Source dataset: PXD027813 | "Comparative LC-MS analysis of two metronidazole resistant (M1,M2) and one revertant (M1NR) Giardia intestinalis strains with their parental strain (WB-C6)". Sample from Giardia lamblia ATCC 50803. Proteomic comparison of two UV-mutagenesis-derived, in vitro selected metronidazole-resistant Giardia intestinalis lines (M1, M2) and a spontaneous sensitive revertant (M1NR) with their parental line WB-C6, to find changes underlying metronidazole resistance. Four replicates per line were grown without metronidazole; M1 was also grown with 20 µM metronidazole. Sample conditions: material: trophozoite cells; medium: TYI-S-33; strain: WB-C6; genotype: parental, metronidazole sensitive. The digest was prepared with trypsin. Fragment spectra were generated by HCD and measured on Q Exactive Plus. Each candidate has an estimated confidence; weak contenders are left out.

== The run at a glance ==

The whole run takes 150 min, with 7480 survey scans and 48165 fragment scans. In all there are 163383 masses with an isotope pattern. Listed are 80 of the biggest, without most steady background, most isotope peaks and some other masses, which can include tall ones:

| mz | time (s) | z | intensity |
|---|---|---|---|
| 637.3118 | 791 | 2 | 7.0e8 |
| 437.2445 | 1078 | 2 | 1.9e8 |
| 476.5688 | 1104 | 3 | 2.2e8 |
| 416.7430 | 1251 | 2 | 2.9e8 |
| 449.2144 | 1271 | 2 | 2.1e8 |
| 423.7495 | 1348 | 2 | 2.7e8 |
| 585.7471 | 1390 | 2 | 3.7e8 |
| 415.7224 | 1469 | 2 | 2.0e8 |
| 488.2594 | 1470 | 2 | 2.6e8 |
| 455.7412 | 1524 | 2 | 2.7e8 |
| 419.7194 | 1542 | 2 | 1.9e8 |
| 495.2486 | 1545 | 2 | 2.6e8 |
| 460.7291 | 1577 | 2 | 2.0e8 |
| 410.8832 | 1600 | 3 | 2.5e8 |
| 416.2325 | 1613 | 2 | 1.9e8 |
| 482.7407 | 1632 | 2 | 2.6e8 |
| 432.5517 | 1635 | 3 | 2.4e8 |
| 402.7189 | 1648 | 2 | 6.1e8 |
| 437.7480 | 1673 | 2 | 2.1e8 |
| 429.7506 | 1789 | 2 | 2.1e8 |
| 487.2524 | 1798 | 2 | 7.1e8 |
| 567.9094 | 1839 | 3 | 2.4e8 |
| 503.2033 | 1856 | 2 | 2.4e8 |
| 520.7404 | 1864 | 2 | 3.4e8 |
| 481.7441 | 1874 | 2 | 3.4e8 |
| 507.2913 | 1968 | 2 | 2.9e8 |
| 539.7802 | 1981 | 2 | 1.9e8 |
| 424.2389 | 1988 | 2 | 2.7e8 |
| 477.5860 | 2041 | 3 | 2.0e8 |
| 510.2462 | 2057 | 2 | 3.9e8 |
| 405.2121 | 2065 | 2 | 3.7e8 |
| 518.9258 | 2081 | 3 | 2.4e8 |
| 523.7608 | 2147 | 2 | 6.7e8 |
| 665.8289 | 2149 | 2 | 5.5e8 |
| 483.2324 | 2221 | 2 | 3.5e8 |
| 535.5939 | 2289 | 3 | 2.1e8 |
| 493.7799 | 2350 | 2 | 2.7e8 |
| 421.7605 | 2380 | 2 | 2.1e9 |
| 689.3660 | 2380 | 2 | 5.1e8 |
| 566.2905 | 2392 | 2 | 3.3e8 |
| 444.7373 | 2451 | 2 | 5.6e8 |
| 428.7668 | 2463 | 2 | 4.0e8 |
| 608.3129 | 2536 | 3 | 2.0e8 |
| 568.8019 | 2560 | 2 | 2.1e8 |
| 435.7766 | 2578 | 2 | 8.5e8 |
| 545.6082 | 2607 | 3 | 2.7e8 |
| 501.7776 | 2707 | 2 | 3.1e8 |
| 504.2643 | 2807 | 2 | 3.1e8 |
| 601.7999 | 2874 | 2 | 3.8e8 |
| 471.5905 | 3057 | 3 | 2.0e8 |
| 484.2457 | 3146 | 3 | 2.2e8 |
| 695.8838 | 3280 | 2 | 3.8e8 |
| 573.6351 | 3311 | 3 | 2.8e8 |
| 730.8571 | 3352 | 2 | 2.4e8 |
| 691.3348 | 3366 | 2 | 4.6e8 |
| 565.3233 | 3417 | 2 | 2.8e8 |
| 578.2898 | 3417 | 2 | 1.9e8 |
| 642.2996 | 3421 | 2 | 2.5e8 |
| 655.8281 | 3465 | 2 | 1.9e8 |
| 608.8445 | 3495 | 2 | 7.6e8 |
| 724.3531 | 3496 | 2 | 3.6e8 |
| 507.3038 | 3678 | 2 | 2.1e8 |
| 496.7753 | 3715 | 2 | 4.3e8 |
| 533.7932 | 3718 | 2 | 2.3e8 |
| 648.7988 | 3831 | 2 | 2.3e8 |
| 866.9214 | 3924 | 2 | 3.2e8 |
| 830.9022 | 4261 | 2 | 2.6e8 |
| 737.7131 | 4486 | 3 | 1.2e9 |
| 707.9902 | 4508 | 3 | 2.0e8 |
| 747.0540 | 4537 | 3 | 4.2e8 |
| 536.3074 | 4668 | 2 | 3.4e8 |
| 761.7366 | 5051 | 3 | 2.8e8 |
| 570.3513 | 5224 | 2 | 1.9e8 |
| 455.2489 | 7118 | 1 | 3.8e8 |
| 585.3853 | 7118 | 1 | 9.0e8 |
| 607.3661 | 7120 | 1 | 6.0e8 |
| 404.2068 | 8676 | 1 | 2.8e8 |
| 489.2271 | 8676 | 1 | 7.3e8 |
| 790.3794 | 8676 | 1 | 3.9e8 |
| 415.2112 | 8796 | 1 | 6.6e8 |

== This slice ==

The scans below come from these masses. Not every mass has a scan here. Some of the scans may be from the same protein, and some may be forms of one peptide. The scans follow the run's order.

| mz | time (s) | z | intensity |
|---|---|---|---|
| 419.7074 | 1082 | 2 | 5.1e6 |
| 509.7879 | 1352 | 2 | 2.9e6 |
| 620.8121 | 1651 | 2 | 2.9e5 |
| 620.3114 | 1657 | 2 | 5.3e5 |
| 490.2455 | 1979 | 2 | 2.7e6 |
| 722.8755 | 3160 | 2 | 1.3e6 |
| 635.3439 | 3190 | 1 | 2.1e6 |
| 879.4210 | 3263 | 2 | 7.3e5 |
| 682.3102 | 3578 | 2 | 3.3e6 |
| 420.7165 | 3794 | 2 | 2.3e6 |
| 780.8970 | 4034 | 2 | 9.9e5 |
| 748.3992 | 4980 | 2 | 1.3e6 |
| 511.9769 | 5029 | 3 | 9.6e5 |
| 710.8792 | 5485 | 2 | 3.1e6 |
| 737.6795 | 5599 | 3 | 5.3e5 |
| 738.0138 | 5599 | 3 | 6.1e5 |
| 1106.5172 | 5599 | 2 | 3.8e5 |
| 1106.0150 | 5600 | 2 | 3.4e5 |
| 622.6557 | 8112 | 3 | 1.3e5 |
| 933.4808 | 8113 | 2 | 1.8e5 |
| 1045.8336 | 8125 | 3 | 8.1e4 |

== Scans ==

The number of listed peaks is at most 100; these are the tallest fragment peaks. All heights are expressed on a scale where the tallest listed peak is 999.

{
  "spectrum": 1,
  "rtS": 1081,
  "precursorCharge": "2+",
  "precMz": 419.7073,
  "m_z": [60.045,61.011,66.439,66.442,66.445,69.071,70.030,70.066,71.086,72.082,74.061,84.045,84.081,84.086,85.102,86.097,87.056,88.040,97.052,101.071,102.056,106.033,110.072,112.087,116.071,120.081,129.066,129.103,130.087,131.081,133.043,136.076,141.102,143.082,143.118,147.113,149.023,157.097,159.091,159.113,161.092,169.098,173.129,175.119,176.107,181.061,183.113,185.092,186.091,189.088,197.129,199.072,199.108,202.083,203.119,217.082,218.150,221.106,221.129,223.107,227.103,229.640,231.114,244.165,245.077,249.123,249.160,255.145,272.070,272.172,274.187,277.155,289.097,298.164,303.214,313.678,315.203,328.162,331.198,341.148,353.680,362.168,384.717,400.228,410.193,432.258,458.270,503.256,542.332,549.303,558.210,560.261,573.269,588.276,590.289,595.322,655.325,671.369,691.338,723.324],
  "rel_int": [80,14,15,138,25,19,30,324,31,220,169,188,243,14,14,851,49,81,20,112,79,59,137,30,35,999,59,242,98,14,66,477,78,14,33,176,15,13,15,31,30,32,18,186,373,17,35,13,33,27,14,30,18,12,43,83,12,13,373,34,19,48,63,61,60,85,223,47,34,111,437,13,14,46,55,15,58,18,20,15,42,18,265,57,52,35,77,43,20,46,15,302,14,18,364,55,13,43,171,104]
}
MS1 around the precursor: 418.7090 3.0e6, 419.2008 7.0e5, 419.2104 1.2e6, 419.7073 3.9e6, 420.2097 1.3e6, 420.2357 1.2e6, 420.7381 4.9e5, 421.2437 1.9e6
Peak identities: 60.045 -> imm S; 72.082 -> imm V; 74.061 -> imm T; 87.056 -> imm N; 88.040 -> imm D; 112.087 -> imm R-NH3; 120.081 -> imm F; 175.119 -> y1; 221.129 -> a2; 231.114 -> b2-H2O; 249.123 -> b2; 274.187 -> y2; 503.256 -> y4; 590.289 -> y5; 691.338 -> y6
Suggested sequence: FTSNDVR (0.99)

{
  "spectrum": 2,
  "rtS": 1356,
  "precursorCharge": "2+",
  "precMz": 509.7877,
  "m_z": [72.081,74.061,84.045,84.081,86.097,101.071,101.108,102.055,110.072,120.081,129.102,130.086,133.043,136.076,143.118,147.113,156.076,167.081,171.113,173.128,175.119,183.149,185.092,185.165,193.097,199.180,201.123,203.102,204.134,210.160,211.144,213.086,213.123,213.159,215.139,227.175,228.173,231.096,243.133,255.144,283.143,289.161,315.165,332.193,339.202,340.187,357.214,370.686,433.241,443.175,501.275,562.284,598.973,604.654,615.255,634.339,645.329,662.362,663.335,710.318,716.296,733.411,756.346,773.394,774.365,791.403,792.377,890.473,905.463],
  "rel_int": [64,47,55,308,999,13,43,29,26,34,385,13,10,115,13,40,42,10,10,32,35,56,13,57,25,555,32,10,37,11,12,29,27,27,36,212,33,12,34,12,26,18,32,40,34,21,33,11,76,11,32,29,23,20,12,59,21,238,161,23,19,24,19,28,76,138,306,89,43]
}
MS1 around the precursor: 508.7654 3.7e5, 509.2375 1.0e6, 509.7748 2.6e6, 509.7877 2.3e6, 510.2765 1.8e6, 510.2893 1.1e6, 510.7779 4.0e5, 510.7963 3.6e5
Peak identities: 72.081 -> imm V; 84.045 -> imm E-H2O; 84.081 -> imm K-NH3; 86.097 -> imm L/I; 101.108 -> a1; 102.055 -> imm E; 136.076 -> imm Y; 175.119 -> y1; 210.160 -> b2-H2O; 211.144 -> b2-NH3; 228.173 -> b2; 289.161 -> y2; 339.202 -> b3-H2O; 340.187 -> b3-NH3; 357.214 -> b3; 501.275 -> parent-NH3^2; 645.329 -> y5-NH3; 662.362 -> y5; 773.394 -> y6-H2O; 791.403 -> y6; 890.473 -> y7
Suggested sequence: KVEPYLNR (0.99)

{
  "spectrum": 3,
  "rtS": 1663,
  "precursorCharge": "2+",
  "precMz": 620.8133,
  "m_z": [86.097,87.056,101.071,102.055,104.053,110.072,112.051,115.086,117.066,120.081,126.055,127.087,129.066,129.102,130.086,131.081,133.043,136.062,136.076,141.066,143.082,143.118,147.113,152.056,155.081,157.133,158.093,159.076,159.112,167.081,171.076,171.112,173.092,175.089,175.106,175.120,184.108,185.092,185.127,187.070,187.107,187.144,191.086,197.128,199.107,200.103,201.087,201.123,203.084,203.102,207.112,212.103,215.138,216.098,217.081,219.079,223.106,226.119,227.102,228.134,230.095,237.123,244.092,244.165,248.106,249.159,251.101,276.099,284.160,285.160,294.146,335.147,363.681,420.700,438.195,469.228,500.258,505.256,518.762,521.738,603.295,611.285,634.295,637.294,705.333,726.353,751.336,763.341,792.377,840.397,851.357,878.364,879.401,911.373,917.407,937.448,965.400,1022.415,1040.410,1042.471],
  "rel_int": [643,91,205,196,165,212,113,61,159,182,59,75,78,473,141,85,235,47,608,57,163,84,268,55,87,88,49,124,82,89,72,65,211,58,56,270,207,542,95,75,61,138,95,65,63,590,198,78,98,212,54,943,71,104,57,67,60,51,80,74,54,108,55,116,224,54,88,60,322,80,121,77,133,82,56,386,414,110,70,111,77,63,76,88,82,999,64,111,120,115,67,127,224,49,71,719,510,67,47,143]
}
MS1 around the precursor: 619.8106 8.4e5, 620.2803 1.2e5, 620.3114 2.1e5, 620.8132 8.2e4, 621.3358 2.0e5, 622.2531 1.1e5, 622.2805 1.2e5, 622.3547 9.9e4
Peak identities: 87.056 -> imm N; 102.055 -> imm E; 158.093 -> y1-NH3; 175.106 -> a2; 175.120 -> y1; 185.092 -> b2-H2O; 203.102 -> b2; 284.160 -> b3-H2O; 363.681 -> y7^2; 420.700 -> y8^2; 469.228 -> y9^2; 500.258 -> y5; 518.762 -> y10^2; 726.353 -> y7; 840.397 -> y8; 937.448 -> y9
Suggested sequence: TTVPNPEPNGGR at M+2 (0.99)

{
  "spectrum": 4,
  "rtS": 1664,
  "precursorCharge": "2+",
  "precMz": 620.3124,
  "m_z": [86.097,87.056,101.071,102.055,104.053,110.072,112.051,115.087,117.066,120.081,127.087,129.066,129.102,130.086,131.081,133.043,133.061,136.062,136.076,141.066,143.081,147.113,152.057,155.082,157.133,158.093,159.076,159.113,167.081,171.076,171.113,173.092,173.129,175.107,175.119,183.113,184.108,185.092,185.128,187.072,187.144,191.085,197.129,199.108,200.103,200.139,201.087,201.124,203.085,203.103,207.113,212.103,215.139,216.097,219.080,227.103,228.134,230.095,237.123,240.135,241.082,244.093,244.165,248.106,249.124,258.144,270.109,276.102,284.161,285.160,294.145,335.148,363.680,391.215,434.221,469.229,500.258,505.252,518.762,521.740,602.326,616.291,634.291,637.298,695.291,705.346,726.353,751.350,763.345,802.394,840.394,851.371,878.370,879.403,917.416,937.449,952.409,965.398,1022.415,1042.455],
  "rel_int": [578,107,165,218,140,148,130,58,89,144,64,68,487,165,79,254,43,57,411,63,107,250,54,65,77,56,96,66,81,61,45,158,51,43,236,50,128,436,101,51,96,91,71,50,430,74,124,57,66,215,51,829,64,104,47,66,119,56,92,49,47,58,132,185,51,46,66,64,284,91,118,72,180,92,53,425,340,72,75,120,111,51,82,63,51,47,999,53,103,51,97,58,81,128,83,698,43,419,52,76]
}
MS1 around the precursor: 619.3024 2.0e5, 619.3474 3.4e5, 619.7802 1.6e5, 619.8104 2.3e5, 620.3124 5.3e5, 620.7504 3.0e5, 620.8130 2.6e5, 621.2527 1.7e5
Peak identities: 87.056 -> imm N; 102.055 -> imm E; 158.093 -> y1-NH3; 175.107 -> a2; 175.119 -> y1; 185.092 -> b2-H2O; 203.103 -> b2; 284.161 -> b3-H2O; 363.680 -> y7^2; 469.229 -> y9^2; 500.258 -> y5; 518.762 -> y10^2; 726.353 -> y7; 840.394 -> y8; 937.449 -> y9
Suggested sequence: TTVPNPEPNGGR at M+1 (0.99)

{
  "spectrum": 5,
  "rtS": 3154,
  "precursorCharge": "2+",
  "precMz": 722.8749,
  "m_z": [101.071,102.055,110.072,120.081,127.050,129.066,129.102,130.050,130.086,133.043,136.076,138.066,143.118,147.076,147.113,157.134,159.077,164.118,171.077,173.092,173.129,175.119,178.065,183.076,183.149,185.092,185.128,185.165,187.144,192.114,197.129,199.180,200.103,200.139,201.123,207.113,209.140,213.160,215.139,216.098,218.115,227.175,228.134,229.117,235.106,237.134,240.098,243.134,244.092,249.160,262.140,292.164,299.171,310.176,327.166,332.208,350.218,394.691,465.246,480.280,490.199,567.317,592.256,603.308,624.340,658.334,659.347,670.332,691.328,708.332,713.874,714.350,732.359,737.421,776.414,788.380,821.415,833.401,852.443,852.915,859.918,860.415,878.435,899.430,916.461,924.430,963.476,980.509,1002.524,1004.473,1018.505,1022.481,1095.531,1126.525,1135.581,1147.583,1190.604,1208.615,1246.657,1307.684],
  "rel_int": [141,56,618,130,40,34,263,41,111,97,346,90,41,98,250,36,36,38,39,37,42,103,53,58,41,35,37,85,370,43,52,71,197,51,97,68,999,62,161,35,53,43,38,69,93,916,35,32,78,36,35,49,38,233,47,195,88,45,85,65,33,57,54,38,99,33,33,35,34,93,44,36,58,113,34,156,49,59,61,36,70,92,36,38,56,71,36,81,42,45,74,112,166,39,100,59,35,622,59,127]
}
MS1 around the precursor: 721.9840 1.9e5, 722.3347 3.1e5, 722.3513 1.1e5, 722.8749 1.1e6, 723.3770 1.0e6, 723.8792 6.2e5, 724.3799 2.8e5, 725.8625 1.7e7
Peak identities: 101.071 -> imm Q; 110.072 -> imm H; 129.102 -> y1-H2O; 130.086 -> y1-NH3; 136.076 -> imm Y; 147.113 -> y1; 185.165 -> VL-CO internal; 201.123 -> LD-CO internal; 209.140 -> a2; 213.160 -> VL internal; 216.098 -> DQ-CO internal; 229.117 -> LD internal; 237.134 -> b2; 244.092 -> DQ internal; 292.164 -> y2-H2O; 310.176 -> y2; 332.208 -> b3-H2O; 350.218 -> b3; 465.246 -> b4; 480.280 -> y4; 567.317 -> y5; 624.340 -> y6; 708.332 -> b6; 713.874 -> parent-H2O^2; 737.421 -> y7; 821.415 -> b7; 852.443 -> y8; 878.435 -> b8; 963.476 -> y9-NH3; 980.509 -> y9; 1004.473 -> b10-H2O; 1022.481 -> b10; 1095.531 -> y10; 1135.581 -> b11; 1190.604 -> y11-H2O; 1208.615 -> y11; 1307.684 -> y12
Suggested sequence: HVLDQDLGSGIYK (0.99)

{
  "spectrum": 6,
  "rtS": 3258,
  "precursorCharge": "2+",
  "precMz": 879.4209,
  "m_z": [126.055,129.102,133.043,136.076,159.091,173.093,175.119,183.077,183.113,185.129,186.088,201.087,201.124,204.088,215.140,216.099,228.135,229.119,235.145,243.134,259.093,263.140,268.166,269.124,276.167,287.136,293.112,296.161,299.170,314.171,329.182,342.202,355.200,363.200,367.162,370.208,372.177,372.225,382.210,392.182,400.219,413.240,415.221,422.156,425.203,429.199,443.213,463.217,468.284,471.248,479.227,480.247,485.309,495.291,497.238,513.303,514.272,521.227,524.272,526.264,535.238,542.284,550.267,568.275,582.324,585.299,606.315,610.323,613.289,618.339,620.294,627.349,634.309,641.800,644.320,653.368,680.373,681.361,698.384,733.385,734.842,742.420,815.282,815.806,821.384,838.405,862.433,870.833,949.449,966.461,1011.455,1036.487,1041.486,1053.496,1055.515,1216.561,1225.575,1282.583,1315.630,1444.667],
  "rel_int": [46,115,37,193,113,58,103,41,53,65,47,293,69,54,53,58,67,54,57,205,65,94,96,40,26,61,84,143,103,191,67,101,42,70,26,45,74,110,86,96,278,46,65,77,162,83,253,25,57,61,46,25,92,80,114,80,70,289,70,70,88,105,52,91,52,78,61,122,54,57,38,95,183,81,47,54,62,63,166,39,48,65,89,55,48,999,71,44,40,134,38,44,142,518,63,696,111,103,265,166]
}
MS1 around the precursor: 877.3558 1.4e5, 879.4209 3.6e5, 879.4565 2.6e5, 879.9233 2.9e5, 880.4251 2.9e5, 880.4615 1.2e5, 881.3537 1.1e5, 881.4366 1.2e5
Peak identities: 136.076 -> imm Y; 173.093 -> a2; 175.119 -> y1; 183.077 -> b2-H2O; 185.129 -> AI internal; 201.087 -> b2; 201.124 -> EV-CO internal; 215.140 -> IE-CO internal; 216.099 -> SQ internal; 229.119 -> EV internal; 235.145 -> VY-CO internal; 243.134 -> IE internal; 263.140 -> VY internal; 276.167 -> y2; 296.161 -> b3-H2O; 314.171 -> b3; 342.202 -> IEV internal; 363.200 -> y3; 392.182 -> EVY internal; 413.240 -> AIEV internal; 415.221 -> a4; 425.203 -> b4-H2O; 443.213 -> b4; 524.272 -> b5-H2O; 526.264 -> y4; 542.284 -> b5; 821.384 -> y7-NH3; 838.405 -> y7; 966.461 -> y8; 1053.496 -> y9; 1216.561 -> y10; 1315.630 -> y11; 1444.667 -> y12
Suggested sequence: EAIEVYSQPSQYSTR (0.99)

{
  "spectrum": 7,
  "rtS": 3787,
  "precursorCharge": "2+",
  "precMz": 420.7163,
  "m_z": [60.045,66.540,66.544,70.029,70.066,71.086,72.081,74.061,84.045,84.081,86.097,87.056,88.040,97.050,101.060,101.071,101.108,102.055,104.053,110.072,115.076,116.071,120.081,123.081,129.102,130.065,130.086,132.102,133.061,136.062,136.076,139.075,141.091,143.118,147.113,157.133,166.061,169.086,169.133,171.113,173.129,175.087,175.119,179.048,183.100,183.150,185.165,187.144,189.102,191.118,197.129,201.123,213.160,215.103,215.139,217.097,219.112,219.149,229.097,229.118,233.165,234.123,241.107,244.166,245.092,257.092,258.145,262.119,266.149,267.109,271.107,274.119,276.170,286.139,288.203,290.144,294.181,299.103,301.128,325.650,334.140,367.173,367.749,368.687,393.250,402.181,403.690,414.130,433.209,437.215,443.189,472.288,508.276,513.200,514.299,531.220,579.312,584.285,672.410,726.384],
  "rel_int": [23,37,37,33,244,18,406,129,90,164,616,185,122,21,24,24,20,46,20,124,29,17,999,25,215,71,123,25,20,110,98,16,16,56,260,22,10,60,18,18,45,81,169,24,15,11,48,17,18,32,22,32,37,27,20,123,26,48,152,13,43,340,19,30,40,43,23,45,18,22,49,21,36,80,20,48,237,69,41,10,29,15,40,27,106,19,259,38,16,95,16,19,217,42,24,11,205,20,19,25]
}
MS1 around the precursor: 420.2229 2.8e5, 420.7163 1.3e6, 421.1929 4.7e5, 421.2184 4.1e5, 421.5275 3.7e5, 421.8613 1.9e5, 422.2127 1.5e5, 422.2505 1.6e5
Peak identities: 72.081 -> imm V; 84.081 -> imm K-NH3; 87.056 -> a1; 88.040 -> imm D; 101.108 -> imm K; 120.081 -> imm F; 129.102 -> y1-H2O; 130.086 -> y1-NH3; 147.113 -> y1; 234.123 -> a2; 245.092 -> b2-NH3; 262.119 -> b2; 276.170 -> y2-H2O; 286.139 -> ADV internal; 294.181 -> y2; 334.140 -> FAD internal; 393.250 -> y3; 433.209 -> FADV internal; 508.276 -> y4; 579.312 -> y5; 726.384 -> y6
Suggested sequence: NFADVFK (0.99)

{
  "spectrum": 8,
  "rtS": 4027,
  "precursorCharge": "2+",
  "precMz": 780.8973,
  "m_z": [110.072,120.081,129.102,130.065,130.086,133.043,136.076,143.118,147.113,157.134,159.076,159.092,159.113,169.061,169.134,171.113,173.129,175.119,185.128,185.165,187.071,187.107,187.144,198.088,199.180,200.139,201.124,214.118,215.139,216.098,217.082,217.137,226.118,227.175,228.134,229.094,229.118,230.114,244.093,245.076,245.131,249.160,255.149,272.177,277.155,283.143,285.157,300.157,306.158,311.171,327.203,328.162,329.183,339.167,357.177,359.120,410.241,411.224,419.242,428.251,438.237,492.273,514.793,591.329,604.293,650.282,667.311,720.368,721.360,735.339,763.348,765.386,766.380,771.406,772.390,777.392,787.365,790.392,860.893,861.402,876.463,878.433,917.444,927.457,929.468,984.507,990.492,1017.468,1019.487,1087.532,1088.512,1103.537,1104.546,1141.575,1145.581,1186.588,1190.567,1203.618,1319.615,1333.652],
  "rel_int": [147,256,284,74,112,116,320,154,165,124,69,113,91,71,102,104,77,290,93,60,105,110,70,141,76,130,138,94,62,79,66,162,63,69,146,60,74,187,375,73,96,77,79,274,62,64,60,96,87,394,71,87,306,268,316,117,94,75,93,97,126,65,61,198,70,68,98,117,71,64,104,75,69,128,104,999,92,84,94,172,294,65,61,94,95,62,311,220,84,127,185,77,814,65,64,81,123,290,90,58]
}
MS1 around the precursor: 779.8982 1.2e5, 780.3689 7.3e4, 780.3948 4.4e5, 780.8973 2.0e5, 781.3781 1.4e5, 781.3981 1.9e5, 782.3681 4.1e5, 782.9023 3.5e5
Peak identities: 159.076 -> a2; 169.061 -> b2-H2O; 175.119 -> y1; 187.071 -> b2; 216.098 -> a3; 228.134 -> GGL internal; 244.093 -> b3; 306.158 -> y2; 327.203 -> LVN internal; 328.162 -> VNN internal; 329.183 -> a4; 339.167 -> b4-H2O; 357.177 -> b4; 419.242 -> y3; 438.237 -> b5-H2O; 591.329 -> y5; 667.311 -> b7-NH3; 720.368 -> y6; 765.386 -> b8-H2O; 766.380 -> b8-NH3; 777.392 -> y7; 876.463 -> y8; 1104.546 -> y10; 1186.588 -> y11-NH3; 1203.618 -> y11
Suggested sequence: EGGLVNNVGETALMR at M+1 (0.99)

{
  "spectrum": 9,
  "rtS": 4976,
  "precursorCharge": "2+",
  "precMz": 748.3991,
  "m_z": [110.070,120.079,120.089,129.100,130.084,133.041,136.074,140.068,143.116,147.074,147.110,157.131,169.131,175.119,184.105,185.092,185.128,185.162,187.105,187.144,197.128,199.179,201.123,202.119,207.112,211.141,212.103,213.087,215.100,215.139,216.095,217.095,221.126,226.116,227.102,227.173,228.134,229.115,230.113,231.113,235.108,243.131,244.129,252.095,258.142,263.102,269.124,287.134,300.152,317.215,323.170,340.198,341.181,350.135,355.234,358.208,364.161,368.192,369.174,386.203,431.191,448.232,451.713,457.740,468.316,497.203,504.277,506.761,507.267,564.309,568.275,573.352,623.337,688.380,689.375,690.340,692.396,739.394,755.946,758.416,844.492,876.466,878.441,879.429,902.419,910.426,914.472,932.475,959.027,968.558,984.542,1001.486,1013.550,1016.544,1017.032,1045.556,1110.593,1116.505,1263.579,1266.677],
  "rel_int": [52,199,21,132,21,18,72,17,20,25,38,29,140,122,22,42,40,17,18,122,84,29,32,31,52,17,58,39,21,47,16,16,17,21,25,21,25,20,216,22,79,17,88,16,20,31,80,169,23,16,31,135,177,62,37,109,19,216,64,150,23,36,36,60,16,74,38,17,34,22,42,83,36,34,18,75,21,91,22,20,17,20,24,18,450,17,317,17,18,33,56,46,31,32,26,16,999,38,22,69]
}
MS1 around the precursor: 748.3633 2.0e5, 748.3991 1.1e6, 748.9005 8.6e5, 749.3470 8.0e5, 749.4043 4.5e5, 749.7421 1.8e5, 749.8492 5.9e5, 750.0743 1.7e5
Peak identities: 175.119 -> y1; 197.128 -> VP internal; 202.119 -> a2; 212.103 -> b2-H2O; 213.087 -> b2-NH3; 227.102 -> PE internal; 230.113 -> b2; 269.124 -> b3-H2O; 287.134 -> b3; 358.208 -> a4; 368.192 -> b4-H2O; 369.174 -> b4-NH3; 386.203 -> b4; 457.740 -> y7^2; 564.309 -> b6-H2O; 573.352 -> y4; 688.380 -> y5; 739.394 -> parent-H2O^2; 914.472 -> y7; 1013.550 -> y8; 1110.593 -> y9; 1266.677 -> y11
Suggested sequence: QTGVPVPEDLVWR (0.99)

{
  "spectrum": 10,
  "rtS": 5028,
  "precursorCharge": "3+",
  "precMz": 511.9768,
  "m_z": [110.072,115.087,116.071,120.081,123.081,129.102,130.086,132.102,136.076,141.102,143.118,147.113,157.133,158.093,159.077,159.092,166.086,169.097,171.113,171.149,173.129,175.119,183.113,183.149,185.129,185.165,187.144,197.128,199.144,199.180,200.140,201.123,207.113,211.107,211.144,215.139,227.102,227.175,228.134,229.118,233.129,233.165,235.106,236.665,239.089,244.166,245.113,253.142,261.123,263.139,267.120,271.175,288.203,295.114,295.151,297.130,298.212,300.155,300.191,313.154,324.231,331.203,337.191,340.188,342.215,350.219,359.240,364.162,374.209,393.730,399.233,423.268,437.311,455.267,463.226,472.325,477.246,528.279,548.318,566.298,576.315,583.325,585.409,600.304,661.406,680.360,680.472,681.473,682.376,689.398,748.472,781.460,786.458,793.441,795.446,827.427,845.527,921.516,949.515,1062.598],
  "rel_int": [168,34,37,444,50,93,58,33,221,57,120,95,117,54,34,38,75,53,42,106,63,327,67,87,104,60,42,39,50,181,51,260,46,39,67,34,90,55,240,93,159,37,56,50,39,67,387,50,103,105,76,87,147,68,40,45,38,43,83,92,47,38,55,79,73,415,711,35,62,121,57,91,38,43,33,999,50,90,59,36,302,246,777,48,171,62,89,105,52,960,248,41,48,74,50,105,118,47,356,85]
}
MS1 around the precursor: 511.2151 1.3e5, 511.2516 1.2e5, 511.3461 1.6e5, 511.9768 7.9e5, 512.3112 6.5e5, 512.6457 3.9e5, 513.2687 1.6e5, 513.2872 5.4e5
Peak identities: 110.072 -> imm H; 136.076 -> imm Y; 157.133 -> IA-CO internal; 158.093 -> y1-NH3; 175.119 -> y1; 183.149 -> IP-CO internal; 185.129 -> IA internal; 185.165 -> a2; 199.180 -> LI-CO internal; 211.144 -> IP internal; 227.102 -> PE internal; 227.175 -> LI internal; 233.129 -> PY-CO internal; 236.665 -> y4^2; 261.123 -> PY internal; 271.175 -> y2-NH3; 288.203 -> y2; 298.212 -> LIA internal; 340.188 -> PEI internal; 342.215 -> y3-NH3; 350.219 -> b3; 359.240 -> y3; 364.162 -> HPE internal; 374.209 -> IPY internal; 393.730 -> b7^2; 423.268 -> y7^2; 472.325 -> y4; 477.246 -> HPEI internal; 548.318 -> a5; 576.315 -> b5; 585.409 -> y5; 600.304 -> PEIPY internal; 661.406 -> a6; 689.398 -> b6; 748.472 -> y6; 786.458 -> b7; 845.527 -> y7; 921.516 -> a8; 949.515 -> b8; 1062.598 -> b9
Suggested sequence: IVHPEIPYLIAIR (0.99)

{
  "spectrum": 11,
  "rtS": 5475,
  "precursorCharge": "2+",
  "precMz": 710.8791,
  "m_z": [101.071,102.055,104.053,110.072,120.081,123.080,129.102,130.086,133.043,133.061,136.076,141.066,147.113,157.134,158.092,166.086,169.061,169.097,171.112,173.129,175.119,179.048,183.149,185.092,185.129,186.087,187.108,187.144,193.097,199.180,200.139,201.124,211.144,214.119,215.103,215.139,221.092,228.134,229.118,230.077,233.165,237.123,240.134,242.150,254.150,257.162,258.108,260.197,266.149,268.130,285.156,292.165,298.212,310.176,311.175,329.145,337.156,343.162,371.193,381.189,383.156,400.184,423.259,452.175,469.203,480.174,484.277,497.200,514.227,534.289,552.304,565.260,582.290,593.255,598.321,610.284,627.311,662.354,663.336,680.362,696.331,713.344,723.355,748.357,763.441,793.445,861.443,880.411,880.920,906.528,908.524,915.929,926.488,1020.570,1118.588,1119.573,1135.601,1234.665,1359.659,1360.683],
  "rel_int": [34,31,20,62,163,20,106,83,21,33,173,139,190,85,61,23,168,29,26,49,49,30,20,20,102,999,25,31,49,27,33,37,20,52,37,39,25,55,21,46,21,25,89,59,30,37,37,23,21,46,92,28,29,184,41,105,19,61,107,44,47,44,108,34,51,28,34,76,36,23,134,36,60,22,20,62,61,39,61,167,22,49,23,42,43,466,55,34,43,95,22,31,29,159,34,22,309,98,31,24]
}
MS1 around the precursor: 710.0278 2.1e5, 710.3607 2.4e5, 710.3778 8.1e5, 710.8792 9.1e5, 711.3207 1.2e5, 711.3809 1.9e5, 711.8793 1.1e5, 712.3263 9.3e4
Peak identities: 101.071 -> imm Q; 102.055 -> imm E; 129.102 -> y1-H2O; 130.086 -> y1-NH3; 136.076 -> imm Y; 147.113 -> y1; 158.092 -> a2; 169.061 -> b2-NH3; 186.087 -> b2; 187.108 -> VD-CO internal; 200.139 -> NI-CO internal; 214.119 -> NV internal; 215.103 -> VD internal; 228.134 -> NI internal; 230.077 -> DN internal; 242.150 -> LQ internal; 257.162 -> a3; 258.108 -> QE internal; 268.130 -> b3-NH3; 285.156 -> b3; 292.165 -> y2-H2O; 310.176 -> y2; 329.145 -> NVD internal; 343.162 -> DNI internal; 371.193 -> LQE internal; 383.156 -> b4-NH3; 400.184 -> b4; 423.259 -> y3; 484.277 -> ILQE internal; 497.200 -> b5-NH3; 514.227 -> b5; 534.289 -> y4-H2O; 552.304 -> y4; 610.284 -> b6-NH3; 627.311 -> b6; 662.354 -> y5-H2O; 663.336 -> y5-NH3; 680.362 -> y5; 793.445 -> y6; 906.528 -> y7; 1020.570 -> y8; 1135.601 -> y9; 1234.665 -> y10
Suggested sequence: ANVDNILQELYK at M+1 (0.99)

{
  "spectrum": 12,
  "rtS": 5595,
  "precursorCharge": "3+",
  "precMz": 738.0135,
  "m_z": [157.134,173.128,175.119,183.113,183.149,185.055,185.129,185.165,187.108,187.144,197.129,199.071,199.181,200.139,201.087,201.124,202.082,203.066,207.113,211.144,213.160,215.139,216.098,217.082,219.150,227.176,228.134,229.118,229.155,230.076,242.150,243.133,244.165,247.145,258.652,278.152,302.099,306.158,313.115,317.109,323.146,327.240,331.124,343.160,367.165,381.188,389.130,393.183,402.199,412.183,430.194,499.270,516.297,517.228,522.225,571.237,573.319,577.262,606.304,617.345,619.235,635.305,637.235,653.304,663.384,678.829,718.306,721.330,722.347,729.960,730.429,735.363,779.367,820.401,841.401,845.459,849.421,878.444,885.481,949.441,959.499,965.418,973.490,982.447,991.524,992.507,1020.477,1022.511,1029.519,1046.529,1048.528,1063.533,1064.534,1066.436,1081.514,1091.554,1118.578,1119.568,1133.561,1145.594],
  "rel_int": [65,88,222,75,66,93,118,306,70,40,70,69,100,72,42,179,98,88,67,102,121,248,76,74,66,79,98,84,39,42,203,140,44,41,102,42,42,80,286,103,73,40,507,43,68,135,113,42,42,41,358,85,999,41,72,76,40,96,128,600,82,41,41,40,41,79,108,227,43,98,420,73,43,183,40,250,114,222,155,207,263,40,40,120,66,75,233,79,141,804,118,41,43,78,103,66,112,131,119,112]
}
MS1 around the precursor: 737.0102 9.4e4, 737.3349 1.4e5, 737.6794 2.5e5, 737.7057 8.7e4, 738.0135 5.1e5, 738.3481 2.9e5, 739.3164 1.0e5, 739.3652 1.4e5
Peak identities: 173.128 -> TV-CO internal; 175.119 -> y1; 183.113 -> TV-H2O internal; 183.149 -> PL-CO internal; 185.055 -> b2-H2O; 187.108 -> VS internal; 187.144 -> LT-CO internal; 197.129 -> LT-H2O internal; 199.071 -> DT-H2O internal; 200.139 -> QV-CO internal; 201.124 -> TV internal; 202.082 -> SN internal; 203.066 -> b2; 211.144 -> PL internal; 215.139 -> LT internal; 216.098 -> SQ internal; 217.082 -> DT internal; 219.150 -> VF-CO internal; 228.134 -> QV internal; 229.118 -> DL internal; 230.076 -> ND internal; 247.145 -> VF internal; 258.652 -> y4^2; 302.099 -> GED internal; 306.158 -> y2; 313.115 -> b3-H2O; 317.109 -> SND internal; 331.124 -> b3; 343.160 -> NDL internal; 389.130 -> SGED internal; 402.199 -> a4; 412.183 -> b4-H2O; 430.194 -> b4; 499.270 -> y4-NH3; 516.297 -> y4; 577.262 -> b5; 617.345 -> y5; 730.429 -> y6; 845.459 -> y7; 959.499 -> y8; 1046.529 -> y9; 1066.436 -> b10; 1145.594 -> y10
Suggested sequence: DSQVFSGEDTVSNDLTPLMR at M+1 (0.90)

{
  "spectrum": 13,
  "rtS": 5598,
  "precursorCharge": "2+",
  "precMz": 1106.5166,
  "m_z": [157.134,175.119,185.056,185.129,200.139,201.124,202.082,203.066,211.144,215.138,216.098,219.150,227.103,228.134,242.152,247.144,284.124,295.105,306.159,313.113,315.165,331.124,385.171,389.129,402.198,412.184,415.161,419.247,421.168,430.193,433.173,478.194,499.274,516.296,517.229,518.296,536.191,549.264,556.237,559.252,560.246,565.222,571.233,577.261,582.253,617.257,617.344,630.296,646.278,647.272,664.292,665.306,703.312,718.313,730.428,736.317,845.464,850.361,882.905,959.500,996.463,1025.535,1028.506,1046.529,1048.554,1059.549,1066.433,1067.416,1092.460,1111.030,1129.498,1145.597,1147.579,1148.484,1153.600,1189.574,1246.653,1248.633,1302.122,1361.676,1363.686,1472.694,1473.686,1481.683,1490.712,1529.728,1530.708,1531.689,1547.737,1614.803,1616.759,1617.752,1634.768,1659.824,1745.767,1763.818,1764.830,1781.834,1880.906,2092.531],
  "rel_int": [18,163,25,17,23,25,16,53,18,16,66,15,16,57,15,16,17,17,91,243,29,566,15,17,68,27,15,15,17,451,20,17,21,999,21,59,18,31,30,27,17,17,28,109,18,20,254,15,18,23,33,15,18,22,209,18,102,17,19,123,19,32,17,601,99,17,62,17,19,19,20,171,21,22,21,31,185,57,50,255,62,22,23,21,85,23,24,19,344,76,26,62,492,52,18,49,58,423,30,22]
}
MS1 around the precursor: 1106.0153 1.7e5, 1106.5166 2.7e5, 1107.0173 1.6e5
Peak identities: 175.119 -> y1; 185.056 -> b2-H2O; 200.139 -> QV-CO internal; 201.124 -> TV internal; 202.082 -> SN internal; 203.066 -> b2; 211.144 -> PL internal; 215.138 -> LT internal; 216.098 -> SQ internal; 219.150 -> VF-CO internal; 228.134 -> QV internal; 247.144 -> VF internal; 306.159 -> y2; 313.113 -> b3-H2O; 315.165 -> SQV internal; 331.124 -> b3; 389.129 -> SGED internal; 402.198 -> a4; 412.184 -> b4-H2O; 419.247 -> y3; 421.168 -> FSGE internal; 430.193 -> b4; 499.274 -> y4-NH3; 516.296 -> y4; 549.264 -> a5; 559.252 -> b5-H2O; 577.261 -> b5; 617.344 -> y5; 646.278 -> b6-H2O; 647.272 -> b6-NH3; 664.292 -> b6; 730.428 -> y6; 850.361 -> b8; 882.905 -> y16-NH3^2; 959.500 -> y8; 996.463 -> y18-NH3^2; 1046.529 -> y9; 1066.433 -> b10; 1145.597 -> y10; 1148.484 -> b11-NH3; 1246.653 -> y11; 1361.676 -> y12; 1472.694 -> y13-H2O; 1473.686 -> y13-NH3; 1490.712 -> y13; 1529.728 -> y14-H2O; 1530.708 -> y14-NH3; 1547.737 -> y14; 1616.759 -> y15-H2O; 1617.752 -> y15-NH3; 1634.768 -> y15; 1763.818 -> y16-H2O; 1764.830 -> y16-H2O isotope; 1781.834 -> y16; 1880.906 -> y17
Suggested sequence: DSQVFSGEDTVSNDLTPLMR at M+1 (0.90)

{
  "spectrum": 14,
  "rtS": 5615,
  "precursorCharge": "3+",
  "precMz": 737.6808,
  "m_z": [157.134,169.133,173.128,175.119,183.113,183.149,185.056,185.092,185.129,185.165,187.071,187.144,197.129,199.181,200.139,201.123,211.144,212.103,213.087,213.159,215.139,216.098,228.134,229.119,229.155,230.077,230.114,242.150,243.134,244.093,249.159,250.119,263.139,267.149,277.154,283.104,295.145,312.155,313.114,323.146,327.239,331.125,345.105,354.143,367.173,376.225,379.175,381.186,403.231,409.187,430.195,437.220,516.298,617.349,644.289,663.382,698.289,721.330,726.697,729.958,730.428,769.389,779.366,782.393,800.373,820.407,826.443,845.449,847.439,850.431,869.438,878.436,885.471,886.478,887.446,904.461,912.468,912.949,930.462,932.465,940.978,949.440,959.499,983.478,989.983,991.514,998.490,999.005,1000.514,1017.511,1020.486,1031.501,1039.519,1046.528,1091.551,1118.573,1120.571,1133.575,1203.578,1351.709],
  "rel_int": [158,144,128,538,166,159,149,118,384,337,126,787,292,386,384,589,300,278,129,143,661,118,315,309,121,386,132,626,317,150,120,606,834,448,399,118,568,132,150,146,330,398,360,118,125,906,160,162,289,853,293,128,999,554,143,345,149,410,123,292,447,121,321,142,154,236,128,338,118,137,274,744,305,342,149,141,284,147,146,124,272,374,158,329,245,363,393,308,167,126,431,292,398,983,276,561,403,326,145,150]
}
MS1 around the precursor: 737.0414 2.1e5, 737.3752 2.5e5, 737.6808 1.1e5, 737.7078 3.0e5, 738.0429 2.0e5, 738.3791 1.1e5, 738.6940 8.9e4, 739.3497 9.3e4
Peak identities: 175.119 -> y1; 185.056 -> b2-H2O; 313.114 -> b3-H2O; 331.125 -> b3; 430.195 -> b4; 516.298 -> y4; 617.349 -> y5; 730.428 -> y6; 845.449 -> y7; 959.499 -> y8; 1046.528 -> y9
Suggested sequence: DSQVFSGEDTVSNDLTPLMR (0.90)

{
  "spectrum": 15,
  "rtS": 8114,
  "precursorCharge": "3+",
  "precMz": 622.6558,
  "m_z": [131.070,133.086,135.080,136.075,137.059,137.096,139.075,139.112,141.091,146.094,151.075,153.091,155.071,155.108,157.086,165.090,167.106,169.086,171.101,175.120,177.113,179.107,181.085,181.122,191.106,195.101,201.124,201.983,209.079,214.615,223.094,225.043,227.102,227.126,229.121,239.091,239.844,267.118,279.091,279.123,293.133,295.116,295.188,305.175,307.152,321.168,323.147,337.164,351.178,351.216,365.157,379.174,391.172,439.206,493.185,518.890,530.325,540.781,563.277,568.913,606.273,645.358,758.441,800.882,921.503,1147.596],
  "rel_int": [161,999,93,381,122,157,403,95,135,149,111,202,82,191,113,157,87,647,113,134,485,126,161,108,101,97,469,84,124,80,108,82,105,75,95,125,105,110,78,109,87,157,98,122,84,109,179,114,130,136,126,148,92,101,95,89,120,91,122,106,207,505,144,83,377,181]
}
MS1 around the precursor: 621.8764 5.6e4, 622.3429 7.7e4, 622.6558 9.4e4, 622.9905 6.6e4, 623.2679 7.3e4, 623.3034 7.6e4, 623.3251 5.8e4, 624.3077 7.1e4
Peak identities: 136.075 -> imm Y; 175.120 -> y1; 201.124 -> a2; 229.121 -> b2; 530.325 -> y4; 606.273 -> b5; 645.358 -> y5; 758.441 -> y6; 921.503 -> y7; 1147.596 -> y9
Suggested sequence: DLDYVIPEYIDELLR (0.98)

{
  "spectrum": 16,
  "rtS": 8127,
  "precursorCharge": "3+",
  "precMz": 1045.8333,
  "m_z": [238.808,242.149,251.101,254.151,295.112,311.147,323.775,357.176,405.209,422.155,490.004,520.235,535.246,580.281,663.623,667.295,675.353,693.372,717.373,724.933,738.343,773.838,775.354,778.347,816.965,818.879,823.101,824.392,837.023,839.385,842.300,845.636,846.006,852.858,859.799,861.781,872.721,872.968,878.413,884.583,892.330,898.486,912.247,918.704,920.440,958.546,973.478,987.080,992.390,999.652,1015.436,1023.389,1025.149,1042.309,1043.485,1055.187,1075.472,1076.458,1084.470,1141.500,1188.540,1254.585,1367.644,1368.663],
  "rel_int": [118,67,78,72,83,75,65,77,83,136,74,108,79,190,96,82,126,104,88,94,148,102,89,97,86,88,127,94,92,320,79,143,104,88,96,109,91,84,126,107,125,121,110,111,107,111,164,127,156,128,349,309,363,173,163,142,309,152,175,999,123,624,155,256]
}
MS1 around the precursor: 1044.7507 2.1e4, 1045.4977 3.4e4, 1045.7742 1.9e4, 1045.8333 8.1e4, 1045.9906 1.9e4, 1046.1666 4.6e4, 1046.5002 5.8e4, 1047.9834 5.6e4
Peak identities: 295.112 -> b2; 357.176 -> ELN internal; 405.209 -> y3; 520.235 -> y4; 580.281 -> b5; 667.295 -> y5; 675.353 -> b6-H2O; 693.372 -> b6; 738.343 -> y6; 839.385 -> y7; 1084.470 -> y9; 1141.500 -> y10; 1254.585 -> y11; 1367.644 -> y12
Suggested sequence: MYTALLPNYSQELNEIIGNMTAFDETR at M+1 (0.90)

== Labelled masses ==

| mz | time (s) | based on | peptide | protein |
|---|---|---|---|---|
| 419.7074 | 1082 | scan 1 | FTSNDVR | Kinase, NEK (A8BGN5) |
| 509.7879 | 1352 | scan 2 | KVEPYLNR | Kinase, NEK (A8BGN5) |
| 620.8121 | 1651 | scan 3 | TTVPNPEPNGGR at M+2 | Kinase, NEK (A8BGN5) |
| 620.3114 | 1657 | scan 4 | TTVPNPEPNGGR at M+1 | Kinase, NEK (A8BGN5) |
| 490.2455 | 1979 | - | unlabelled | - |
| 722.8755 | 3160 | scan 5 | HVLDQDLGSGIYK | Kinase, NEK (A8BGN5) |
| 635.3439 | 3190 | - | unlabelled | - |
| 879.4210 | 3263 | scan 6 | EAIEVYSQPSQYSTR | Kinase, NEK (A8BGN5) |
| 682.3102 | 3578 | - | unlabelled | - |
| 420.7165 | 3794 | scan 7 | NFADVFK | Kinase, NEK (A8BGN5) |
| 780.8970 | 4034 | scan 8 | EGGLVNNVGETALMR at M+1 | Kinase, NEK (A8BGN5) |
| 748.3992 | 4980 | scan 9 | QTGVPVPEDLVWR | Kinase, NEK (A8BGN5) |
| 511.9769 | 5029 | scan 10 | IVHPEIPYLIAIR | Kinase, NEK (A8BGN5) |
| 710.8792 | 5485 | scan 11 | ANVDNILQELYK at M+1 | Kinase, NEK (A8BGN5) |
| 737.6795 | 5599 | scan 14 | DSQVFSGEDTVSNDLTPLMR | Kinase, NEK (A8BGN5) |
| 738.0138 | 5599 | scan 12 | DSQVFSGEDTVSNDLTPLMR at M+1 | Kinase, NEK (A8BGN5) |
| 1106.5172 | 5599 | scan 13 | DSQVFSGEDTVSNDLTPLMR at M+1 | Kinase, NEK (A8BGN5) |
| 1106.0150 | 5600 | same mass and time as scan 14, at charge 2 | DSQVFSGEDTVSNDLTPLMR | Kinase, NEK (A8BGN5) |
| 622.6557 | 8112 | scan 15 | DLDYVIPEYIDELLR | Kinase, NEK (A8BGN5) |
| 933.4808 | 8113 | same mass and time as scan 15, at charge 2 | DLDYVIPEYIDELLR | Kinase, NEK (A8BGN5) |
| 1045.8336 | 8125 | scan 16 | MYTALLPNYSQELNEIIGNMTAFDETR at M+1 | Kinase, NEK (A8BGN5) |

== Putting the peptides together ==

- Scans 1, 2, 3, 4, 5, 6, 7, 8, 9, 10, 11, 12, 13, 14, 15 and 16: 13 peptides of Kinase, NEK (GL50803_0015953, A8BGN5). These scans cover residues 103-115, 161-173, 217-223, 234-272, 274-280, 287-299, 544-558, 582-596, 607-618, 650-657, 741-760 and 870-884 of its 1117 residues.